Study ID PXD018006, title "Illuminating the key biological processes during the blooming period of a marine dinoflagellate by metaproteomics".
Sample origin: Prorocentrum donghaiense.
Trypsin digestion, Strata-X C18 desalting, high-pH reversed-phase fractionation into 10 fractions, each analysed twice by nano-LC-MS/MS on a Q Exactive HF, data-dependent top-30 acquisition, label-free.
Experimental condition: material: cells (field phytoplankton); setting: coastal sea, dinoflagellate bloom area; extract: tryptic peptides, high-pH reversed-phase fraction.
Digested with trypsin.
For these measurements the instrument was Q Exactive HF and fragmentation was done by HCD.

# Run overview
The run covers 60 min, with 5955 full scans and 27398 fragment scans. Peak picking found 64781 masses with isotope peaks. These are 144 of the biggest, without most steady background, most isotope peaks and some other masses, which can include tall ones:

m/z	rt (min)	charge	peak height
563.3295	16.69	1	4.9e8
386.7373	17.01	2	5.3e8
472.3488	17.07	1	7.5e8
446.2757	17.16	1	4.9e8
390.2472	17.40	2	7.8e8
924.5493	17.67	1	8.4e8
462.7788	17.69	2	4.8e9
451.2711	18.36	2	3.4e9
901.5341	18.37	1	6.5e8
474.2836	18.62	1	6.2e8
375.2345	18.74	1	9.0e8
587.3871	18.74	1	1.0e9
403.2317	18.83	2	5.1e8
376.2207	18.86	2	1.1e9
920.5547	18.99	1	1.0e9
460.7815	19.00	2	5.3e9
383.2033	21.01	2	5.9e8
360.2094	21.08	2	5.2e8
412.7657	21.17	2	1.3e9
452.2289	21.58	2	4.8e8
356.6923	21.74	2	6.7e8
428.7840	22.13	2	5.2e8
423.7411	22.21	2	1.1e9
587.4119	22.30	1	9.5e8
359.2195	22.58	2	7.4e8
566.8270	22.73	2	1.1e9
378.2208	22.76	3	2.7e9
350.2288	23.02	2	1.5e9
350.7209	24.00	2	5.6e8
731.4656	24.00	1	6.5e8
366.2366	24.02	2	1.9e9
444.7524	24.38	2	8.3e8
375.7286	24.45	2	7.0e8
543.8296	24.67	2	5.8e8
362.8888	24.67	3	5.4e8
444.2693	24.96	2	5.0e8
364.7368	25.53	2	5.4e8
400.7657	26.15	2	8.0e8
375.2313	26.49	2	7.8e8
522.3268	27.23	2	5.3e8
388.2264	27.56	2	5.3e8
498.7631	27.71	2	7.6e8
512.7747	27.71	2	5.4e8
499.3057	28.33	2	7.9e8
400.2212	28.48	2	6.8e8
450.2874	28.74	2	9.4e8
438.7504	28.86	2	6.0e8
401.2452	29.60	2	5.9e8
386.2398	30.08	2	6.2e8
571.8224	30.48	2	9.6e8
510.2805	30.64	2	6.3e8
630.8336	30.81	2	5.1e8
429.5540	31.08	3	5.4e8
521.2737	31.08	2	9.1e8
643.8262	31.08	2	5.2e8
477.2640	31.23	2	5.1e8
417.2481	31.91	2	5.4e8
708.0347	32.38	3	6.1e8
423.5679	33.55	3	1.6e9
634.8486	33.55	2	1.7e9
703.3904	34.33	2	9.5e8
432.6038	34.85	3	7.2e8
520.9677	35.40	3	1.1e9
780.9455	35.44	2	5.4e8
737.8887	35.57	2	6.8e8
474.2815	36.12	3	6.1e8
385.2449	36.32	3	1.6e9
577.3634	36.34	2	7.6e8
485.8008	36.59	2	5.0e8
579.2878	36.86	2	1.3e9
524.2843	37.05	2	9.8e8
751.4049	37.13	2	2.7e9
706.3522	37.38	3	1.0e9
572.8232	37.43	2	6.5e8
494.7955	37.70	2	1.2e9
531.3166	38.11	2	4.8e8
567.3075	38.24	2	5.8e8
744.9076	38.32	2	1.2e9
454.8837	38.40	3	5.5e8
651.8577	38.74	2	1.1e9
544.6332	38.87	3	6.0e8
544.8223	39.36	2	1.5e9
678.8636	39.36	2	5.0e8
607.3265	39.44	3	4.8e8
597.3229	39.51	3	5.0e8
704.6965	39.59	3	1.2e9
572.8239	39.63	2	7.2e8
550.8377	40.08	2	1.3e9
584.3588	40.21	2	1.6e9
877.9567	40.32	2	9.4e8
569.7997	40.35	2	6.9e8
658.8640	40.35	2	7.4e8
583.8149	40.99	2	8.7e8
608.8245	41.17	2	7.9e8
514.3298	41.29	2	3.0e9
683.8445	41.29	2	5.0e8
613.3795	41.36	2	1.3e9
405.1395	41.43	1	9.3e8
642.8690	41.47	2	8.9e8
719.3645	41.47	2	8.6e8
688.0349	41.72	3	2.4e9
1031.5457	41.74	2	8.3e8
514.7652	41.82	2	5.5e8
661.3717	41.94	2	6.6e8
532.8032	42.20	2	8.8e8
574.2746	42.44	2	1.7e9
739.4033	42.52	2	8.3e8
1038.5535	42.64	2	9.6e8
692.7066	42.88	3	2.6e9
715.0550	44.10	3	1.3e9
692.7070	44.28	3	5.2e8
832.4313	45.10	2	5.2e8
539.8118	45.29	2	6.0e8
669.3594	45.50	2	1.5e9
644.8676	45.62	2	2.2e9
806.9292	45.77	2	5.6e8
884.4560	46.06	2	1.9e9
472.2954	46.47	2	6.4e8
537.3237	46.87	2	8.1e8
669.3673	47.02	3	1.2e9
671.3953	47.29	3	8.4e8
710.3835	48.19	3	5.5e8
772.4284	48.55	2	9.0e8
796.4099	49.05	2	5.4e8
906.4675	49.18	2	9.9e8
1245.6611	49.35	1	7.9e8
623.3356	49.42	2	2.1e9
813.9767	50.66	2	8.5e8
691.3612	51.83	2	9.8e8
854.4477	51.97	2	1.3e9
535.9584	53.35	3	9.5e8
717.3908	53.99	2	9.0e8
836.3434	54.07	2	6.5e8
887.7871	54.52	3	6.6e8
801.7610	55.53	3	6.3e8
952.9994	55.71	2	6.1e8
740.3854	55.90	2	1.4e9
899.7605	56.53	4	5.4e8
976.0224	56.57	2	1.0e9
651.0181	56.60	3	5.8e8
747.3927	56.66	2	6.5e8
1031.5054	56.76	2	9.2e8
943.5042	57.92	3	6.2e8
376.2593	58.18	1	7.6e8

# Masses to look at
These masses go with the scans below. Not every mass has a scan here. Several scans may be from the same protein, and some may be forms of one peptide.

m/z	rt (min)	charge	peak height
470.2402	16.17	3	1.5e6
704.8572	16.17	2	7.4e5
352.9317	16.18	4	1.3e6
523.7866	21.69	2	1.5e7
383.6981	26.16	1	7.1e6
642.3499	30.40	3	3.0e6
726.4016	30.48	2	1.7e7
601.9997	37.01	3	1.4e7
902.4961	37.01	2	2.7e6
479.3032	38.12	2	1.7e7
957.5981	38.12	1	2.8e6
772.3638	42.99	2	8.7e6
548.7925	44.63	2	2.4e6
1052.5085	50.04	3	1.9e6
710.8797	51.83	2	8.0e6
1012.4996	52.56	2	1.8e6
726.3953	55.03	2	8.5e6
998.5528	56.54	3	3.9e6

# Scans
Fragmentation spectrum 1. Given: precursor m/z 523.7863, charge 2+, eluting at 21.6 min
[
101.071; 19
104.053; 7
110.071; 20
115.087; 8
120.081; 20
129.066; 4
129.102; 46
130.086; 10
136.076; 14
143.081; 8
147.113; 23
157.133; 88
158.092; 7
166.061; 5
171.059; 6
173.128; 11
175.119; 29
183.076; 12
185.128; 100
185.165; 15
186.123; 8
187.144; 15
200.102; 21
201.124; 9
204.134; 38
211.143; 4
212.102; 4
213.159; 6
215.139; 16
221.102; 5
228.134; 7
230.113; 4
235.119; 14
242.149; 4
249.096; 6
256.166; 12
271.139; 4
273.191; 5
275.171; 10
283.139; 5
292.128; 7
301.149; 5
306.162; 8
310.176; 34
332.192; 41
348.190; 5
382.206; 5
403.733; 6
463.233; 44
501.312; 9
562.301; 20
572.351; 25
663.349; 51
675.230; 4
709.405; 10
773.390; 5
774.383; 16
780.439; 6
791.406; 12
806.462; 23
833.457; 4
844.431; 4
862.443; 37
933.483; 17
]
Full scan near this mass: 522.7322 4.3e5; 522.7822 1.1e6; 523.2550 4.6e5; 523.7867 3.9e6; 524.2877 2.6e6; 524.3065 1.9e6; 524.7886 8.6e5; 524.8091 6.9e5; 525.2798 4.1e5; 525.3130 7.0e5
Labelled peaks:
101.071: Imm-Q
104.053: Imm-M
115.087: AA-CO internal
129.066: GA internal
129.102: y1-H2O
130.086: y1-NH3
143.081: AA internal
147.113: y1
157.133: a2
173.128: TV-CO internal
185.128: b2
186.123: y2-H2O
200.102: AQ internal
201.124: TV internal
204.134: y2
212.102: QT-H2O internal
230.113: QT internal
256.166: b3
271.139: AAQ internal
275.171: y3
283.139: AQT-H2O internal
301.149: AQT internal
332.192: y4
463.233: y5
562.301: y6
663.349: y7
773.390: y8-H2O
774.383: y8-NH3
791.406: y8
844.431: y9-H2O
862.443: y9
933.483: y10
Interpretation: LAAQTVMGAGK (secure)

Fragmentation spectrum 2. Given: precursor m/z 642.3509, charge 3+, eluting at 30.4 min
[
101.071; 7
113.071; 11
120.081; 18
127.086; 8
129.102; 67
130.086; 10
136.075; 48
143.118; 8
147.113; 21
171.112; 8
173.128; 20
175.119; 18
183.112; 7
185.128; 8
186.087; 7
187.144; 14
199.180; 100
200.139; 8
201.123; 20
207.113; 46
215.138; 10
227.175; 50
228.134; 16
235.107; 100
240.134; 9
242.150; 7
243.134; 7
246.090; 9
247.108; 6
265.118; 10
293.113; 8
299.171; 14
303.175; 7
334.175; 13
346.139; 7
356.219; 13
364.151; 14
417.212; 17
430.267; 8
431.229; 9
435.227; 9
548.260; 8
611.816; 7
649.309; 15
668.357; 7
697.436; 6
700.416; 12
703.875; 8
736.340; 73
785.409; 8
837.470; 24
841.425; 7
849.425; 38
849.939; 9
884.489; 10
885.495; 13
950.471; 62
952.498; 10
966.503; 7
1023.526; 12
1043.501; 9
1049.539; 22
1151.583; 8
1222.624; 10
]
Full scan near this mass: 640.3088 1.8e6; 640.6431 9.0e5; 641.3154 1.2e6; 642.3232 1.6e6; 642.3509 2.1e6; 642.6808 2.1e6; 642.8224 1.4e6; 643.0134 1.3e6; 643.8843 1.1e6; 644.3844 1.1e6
Labelled peaks:
101.071: Imm-Q
129.102: y1-H2O
130.086: y1-NH3
136.075: Imm-Y
147.113: y1
199.180: a2
227.175: b2
346.139: EYA-H2O internal
356.219: b3
364.151: EYA internal
430.267: y4
611.816: y12 2+
668.357: y13 2+
700.416: y7
703.875: y14 2+
785.409: y15 2+
837.470: y8
841.425: y16-NH3 2+
849.939: y16 2+
884.489: b8-H2O
952.498: y9
1023.526: y10
1151.583: y11
1222.624: y12
Interpretation: LLEYALAQADHGGRPSVK (probable)

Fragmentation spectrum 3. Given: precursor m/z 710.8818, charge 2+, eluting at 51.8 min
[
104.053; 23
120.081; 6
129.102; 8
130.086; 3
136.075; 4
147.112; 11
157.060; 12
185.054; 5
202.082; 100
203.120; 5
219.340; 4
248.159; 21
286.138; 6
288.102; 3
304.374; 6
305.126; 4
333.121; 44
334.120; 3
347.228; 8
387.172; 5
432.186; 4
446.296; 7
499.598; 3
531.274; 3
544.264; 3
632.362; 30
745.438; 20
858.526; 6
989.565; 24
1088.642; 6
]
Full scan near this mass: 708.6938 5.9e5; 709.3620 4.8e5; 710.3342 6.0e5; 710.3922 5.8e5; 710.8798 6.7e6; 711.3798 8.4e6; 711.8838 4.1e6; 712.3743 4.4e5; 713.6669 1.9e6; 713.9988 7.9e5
Labelled peaks:
104.053: Imm-M
129.102: y1-H2O
130.086: y1-NH3
147.112: y1
185.054: b2-NH3
202.082: b2
248.159: y2
286.138: GEV internal
305.126: a3
333.121: b3
347.228: y3
432.186: b4
446.296: y4
632.362: y6
745.438: y7
858.526: y8
989.565: y9
1088.642: y10
Interpretation: SNMVMLLGEVVTK (secure)

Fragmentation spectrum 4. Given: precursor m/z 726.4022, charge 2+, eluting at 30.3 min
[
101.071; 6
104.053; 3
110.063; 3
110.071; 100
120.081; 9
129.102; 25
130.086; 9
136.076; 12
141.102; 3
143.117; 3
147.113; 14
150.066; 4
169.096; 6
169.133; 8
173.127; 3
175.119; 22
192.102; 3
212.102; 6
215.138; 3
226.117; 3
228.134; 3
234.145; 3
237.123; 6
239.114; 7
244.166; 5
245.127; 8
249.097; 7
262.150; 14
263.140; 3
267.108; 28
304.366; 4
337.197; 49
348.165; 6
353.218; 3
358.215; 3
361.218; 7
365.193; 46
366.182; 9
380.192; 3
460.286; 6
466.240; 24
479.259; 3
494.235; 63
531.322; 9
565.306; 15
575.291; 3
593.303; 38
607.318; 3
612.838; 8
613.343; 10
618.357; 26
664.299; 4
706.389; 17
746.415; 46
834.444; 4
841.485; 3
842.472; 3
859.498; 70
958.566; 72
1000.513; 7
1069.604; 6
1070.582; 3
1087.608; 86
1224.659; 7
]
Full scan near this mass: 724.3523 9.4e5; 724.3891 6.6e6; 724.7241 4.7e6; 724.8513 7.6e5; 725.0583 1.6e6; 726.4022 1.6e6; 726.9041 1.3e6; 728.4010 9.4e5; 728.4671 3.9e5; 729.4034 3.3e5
Labelled peaks:
101.071: Imm-Q
110.071: Imm-H
175.119: y1
228.134: b3
239.114: HE-CO internal
245.127: y2-NH3
249.097: HE-H2O internal
262.150: y2
267.108: HE internal
337.197: a4
361.218: y3
365.193: b4
380.192: LHE internal
460.286: y4
466.240: a5
479.259: LHEV internal
494.235: b5
531.322: y5
565.306: a6
575.291: b6-H2O
593.303: b6
612.838: y11 2+
613.343: y11 2+ isotope
618.357: y6
706.389: b7
746.415: y7
834.444: b8
841.485: y8-H2O
842.472: y8-NH3
859.498: y8
958.566: y9
1069.604: y10-H2O
1070.582: y10-NH3
1087.608: y10
1224.659: y11
Interpretation: GGLHEVIQSAVVSR (favoured)

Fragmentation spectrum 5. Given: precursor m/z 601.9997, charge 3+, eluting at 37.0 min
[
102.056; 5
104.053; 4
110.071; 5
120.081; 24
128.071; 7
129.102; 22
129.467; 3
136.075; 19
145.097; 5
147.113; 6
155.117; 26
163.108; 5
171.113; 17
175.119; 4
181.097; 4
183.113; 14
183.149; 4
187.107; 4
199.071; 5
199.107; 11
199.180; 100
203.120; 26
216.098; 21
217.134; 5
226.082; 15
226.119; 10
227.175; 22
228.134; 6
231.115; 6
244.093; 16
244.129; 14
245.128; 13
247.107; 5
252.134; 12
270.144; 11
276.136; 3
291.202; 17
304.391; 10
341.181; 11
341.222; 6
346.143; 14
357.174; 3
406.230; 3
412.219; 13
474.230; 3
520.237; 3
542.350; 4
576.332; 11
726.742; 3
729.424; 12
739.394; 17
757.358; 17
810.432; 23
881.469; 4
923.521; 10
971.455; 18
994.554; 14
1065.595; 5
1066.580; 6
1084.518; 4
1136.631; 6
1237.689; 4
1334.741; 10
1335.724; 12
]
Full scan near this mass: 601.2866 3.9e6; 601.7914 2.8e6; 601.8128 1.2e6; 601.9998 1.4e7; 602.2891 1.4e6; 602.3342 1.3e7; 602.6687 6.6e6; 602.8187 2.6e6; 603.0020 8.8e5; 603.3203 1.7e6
Labelled peaks:
102.056: Imm-E
104.053: Imm-M
120.081: Imm-F
129.102: y1-H2O
147.113: y1
199.180: a2
226.119: TAA-H2O internal
227.175: b2
244.129: TAA internal
252.134: PTA-H2O internal
270.144: PTA internal
276.136: AFG internal
341.181: PTAA internal
341.222: b3
357.174: INE internal
412.219: PTAAA internal
739.394: b7
810.432: b8
881.469: b9
994.554: b10
1065.595: b11
1136.631: y11
Interpretation: IINEPTAAALAFGMEKK (probable)

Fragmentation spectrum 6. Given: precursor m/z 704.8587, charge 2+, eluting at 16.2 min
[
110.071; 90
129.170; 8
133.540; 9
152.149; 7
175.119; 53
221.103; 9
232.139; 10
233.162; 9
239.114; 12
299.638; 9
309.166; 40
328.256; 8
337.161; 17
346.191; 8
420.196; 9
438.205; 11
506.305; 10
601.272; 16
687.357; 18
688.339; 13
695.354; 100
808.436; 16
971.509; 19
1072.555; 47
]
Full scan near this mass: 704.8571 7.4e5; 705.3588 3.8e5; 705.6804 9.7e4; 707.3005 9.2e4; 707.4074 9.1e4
Labelled peaks:
110.071: Imm-H
175.119: y1
221.103: HT-H2O internal
232.139: y2
239.114: HT internal
309.166: a4
337.161: b4
420.196: b5-H2O
438.205: b5
601.272: b6
695.354: y6
808.436: y7
971.509: y8
1072.555: y9
Interpretation: AGAHTYLPHTQGR (secure)

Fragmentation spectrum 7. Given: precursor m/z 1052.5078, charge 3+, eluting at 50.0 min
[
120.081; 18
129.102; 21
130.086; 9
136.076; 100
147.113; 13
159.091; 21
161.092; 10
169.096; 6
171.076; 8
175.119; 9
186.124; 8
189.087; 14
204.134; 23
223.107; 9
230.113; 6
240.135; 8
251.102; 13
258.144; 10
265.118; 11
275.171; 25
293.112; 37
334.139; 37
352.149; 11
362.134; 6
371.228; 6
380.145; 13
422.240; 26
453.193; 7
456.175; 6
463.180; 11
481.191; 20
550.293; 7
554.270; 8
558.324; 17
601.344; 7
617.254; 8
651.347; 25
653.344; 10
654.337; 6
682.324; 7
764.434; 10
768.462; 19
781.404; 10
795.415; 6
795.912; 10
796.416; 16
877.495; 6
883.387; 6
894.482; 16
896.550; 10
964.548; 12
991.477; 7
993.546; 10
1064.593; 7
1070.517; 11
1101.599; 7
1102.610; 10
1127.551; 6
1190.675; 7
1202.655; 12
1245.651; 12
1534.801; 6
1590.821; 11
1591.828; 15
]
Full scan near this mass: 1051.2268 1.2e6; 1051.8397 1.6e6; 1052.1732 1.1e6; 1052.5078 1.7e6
Labelled peaks: none made
Interpretation: unidentified

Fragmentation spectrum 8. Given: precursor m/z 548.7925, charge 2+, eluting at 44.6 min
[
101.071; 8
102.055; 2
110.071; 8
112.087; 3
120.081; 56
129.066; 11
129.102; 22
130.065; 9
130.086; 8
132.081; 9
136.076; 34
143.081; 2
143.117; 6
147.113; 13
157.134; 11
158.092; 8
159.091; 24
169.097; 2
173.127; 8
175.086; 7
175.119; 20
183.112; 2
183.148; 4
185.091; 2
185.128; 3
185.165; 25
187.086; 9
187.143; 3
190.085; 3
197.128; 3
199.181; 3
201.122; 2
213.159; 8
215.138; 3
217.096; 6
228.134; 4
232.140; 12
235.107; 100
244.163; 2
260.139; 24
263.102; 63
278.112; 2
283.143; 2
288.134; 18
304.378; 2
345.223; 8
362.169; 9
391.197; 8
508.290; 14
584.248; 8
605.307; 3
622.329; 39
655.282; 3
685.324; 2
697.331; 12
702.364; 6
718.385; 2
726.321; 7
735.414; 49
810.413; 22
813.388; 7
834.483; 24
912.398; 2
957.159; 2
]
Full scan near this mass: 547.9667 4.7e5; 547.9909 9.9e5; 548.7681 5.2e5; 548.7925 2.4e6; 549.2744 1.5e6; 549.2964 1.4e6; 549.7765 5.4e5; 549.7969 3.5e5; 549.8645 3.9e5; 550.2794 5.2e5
Labelled peaks:
112.087: Imm-R-NH3
120.081: Imm-F
136.076: Imm-Y
158.092: y1-NH3
175.119: y1
185.165: VI-CO internal
213.159: VI internal
228.134: IN internal
232.140: y2
235.107: a2
263.102: b2
278.112: NY internal
345.223: y3
362.169: b3
391.197: INY internal
508.290: y4
605.307: y5-NH3
622.329: y5
718.385: y6-NH3
735.414: y6
834.483: y7
Interpretation: DFVINYLGR (secure)

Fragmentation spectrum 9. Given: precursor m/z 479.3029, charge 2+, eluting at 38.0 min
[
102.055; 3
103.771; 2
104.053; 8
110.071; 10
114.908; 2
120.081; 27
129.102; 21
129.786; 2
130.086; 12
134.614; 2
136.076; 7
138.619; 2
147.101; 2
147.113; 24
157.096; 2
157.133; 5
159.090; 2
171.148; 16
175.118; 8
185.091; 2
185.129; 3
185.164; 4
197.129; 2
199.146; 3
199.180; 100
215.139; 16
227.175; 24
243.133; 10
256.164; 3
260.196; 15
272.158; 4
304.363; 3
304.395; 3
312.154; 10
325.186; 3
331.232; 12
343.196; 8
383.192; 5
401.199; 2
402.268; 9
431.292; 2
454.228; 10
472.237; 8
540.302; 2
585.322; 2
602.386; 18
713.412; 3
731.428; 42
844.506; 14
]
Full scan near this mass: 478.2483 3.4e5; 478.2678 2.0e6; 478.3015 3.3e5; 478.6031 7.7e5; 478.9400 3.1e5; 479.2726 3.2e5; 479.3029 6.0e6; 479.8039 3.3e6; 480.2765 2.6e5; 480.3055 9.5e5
Labelled peaks:
102.055: Imm-E
129.102: y1-H2O
130.086: y1-NH3
147.113: y1
157.133: LA-CO internal
185.129: LA internal
199.180: a2
215.139: LE-CO internal
227.175: b2
243.133: LE internal
256.164: LAA internal
260.196: y2
272.158: SLA internal
331.232: y3
343.196: SLAA internal
401.199: ESLA internal
402.268: y4
602.386: y6
713.412: y7-H2O
731.428: y7
844.506: y8
Interpretation: LLESLAALK (secure)

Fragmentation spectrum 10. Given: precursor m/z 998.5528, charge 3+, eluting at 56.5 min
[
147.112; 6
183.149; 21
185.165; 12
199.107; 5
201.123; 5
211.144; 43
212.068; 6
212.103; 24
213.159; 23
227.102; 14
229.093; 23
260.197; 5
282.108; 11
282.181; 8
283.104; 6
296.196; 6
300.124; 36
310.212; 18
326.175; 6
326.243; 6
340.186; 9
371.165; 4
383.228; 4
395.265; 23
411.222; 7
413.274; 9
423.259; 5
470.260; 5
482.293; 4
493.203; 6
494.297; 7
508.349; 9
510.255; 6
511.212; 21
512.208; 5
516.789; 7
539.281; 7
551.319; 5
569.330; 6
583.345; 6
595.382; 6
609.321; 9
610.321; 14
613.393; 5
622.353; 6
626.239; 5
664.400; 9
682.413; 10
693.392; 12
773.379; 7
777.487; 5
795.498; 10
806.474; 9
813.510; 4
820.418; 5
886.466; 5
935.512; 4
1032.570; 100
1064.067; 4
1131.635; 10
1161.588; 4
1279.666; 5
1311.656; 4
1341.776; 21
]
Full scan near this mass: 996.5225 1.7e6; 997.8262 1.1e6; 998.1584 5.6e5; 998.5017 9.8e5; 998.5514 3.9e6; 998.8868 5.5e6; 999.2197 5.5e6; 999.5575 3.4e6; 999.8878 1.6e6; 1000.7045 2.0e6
Labelled peaks:
147.112: y1
183.149: PL-CO internal
185.165: a2
199.107: PE-CO internal
201.123: LS internal
211.144: PL internal
212.103: PN internal
213.159: b2
227.102: PE internal
260.197: y2
310.212: PLV internal
326.243: b3
340.186: PEI internal
395.265: b4-H2O
411.222: PEIA internal
413.274: b4
423.259: y3
494.297: y4
508.349: b5-H2O
510.255: PSDPL internal
511.212: PNPSD internal
516.789: y9 2+
539.281: PEIAQ internal
595.382: b6-H2O
609.321: PSDPLV internal
610.321: PEIAQA internal
613.393: b6
622.353: y5
682.413: b7-H2O
693.392: y6
795.498: b8-H2O
806.474: y7
813.510: b8
935.512: y8
1032.570: y9
1131.635: y10
1341.776: y12
Interpretation: VLLSISSLLTDPNPSDPLVPEIAQAYLK (secure)

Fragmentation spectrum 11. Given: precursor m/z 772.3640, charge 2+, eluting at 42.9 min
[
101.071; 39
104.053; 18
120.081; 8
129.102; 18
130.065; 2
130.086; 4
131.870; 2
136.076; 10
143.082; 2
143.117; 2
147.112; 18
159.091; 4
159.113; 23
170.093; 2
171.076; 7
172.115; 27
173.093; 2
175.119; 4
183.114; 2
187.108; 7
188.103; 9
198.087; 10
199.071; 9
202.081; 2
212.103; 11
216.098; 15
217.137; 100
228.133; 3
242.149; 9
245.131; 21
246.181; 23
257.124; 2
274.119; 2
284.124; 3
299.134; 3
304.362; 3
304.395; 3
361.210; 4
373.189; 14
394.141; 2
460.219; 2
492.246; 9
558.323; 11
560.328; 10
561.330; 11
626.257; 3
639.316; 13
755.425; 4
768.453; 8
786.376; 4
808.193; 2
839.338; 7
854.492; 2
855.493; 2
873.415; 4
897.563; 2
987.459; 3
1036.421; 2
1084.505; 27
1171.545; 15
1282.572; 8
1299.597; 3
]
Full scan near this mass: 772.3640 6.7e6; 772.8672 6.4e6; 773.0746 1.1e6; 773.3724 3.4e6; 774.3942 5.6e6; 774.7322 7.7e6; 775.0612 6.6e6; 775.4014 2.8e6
Labelled peaks:
101.071: Imm-Q
104.053: Imm-M
120.081: Imm-F
129.102: y1-H2O
130.086: y1-NH3
147.112: y1
188.103: QS-CO internal
198.087: QS-H2O internal
202.081: NS internal
212.103: PN internal
216.098: QS internal
217.137: a2
242.149: IQ internal
245.131: b2
246.181: y2
299.134: SPN internal
361.210: y3
373.189: b3
394.141: FMD internal
460.219: b4
492.246: y4
639.316: y5
786.376: y6
873.415: y7
987.459: y8
1084.505: y9
1171.545: y10
1282.572: y11-NH3
1299.597: y11
Interpretation: MIQSPNSFFMDVK (favoured)

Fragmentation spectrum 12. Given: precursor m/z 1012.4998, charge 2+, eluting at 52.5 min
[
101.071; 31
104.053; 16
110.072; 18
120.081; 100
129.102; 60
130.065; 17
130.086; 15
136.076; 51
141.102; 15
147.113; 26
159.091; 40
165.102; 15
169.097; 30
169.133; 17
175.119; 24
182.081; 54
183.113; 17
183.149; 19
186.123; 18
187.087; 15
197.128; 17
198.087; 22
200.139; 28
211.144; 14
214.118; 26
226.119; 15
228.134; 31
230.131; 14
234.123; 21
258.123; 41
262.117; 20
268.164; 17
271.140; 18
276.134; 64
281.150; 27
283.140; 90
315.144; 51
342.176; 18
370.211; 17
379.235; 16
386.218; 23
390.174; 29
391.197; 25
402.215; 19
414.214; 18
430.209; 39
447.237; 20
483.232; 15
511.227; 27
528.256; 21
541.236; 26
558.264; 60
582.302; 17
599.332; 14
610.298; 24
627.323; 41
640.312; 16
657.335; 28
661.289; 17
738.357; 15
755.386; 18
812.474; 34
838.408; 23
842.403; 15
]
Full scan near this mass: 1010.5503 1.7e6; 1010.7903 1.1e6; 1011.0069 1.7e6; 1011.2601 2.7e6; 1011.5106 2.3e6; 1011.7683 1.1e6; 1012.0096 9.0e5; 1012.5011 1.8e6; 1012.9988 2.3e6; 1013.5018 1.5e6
Labelled peaks:
101.071: Imm-Q
120.081: Imm-F
136.076: Imm-Y
159.091: Imm-W
182.081: y1
230.131: a2
258.123: b2
271.140: GVN internal
281.150: y2
283.140: PAN internal
315.144: b3
342.176: NVQ internal
386.218: a4
390.174: NFQ internal
391.197: y3-H2O
414.214: b4
430.209: PANF internal
511.227: b5-NH3
528.256: b5
558.264: PANFQ internal
599.332: a6
610.298: b6-NH3
627.323: b6
657.335: PANFQV internal
738.357: b7-NH3
755.386: b7
838.408: y7
Interpretation: AWGVNVQSLSGSPANFQVY (secure)

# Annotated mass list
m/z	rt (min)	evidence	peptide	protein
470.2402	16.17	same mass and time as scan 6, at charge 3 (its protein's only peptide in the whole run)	AGAHTYLPHTQGR	Small ribosomal subunit protein uS7 domain-containing protein (A0ABN9WM38) (rests on one peptide)
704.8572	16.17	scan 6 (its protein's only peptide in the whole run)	AGAHTYLPHTQGR	Small ribosomal subunit protein uS7 domain-containing protein (A0ABN9WM38) (rests on one peptide)
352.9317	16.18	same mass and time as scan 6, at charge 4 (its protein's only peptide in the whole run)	AGAHTYLPHTQGR	Small ribosomal subunit protein uS7 domain-containing protein (A0ABN9WM38) (rests on one peptide)
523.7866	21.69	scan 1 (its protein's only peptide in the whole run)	LAAQTVMGAGK	Pyrroline-5-carboxylate reductase (A0ABN9WQ09) (rests on one peptide)
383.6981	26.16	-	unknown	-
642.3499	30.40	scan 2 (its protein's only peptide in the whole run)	LLEYALAQADHGGRPSVK	Condensation domain-containing protein (A0ABN9UI29) (rests on one peptide)
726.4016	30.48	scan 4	GGLHEVIQSAVVSR (uncertain)	-
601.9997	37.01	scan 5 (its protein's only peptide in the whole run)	IINEPTAAALAFGMEKK	Uncharacterized protein (A0ABN9XGD5) (rests on one peptide)
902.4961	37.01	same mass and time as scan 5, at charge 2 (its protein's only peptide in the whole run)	IINEPTAAALAFGMEKK	Uncharacterized protein (A0ABN9XGD5) (rests on one peptide)
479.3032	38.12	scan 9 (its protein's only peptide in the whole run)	LLESLAALK	Uncharacterized protein (A0ABN9XNW9) (rests on one peptide)
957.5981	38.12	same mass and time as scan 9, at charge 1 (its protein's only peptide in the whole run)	LLESLAALK	Uncharacterized protein (A0ABN9XNW9) (rests on one peptide)
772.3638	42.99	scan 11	MIQSPNSFFMDVK (uncertain)	-
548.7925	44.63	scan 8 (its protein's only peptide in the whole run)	DFVINYLGR	Uncharacterized protein (A0ABN9R4W1) (rests on one peptide)
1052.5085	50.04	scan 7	unknown	-
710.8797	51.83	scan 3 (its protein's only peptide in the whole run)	SNMVMLLGEVVTK	Methionine adenosyltransferase (A0ABN9WTG8) (rests on one peptide)
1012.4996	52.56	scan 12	AWGVNVQSLSGSPANFQVY	Serine hydroxymethyltransferase (A0ABN9RSZ7)
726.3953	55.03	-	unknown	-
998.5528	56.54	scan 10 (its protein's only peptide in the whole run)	VLLSISSLLTDPNPSDPLVPEIAQAYLK	UBC core domain-containing protein (A0ABN9WC34) (rests on one peptide)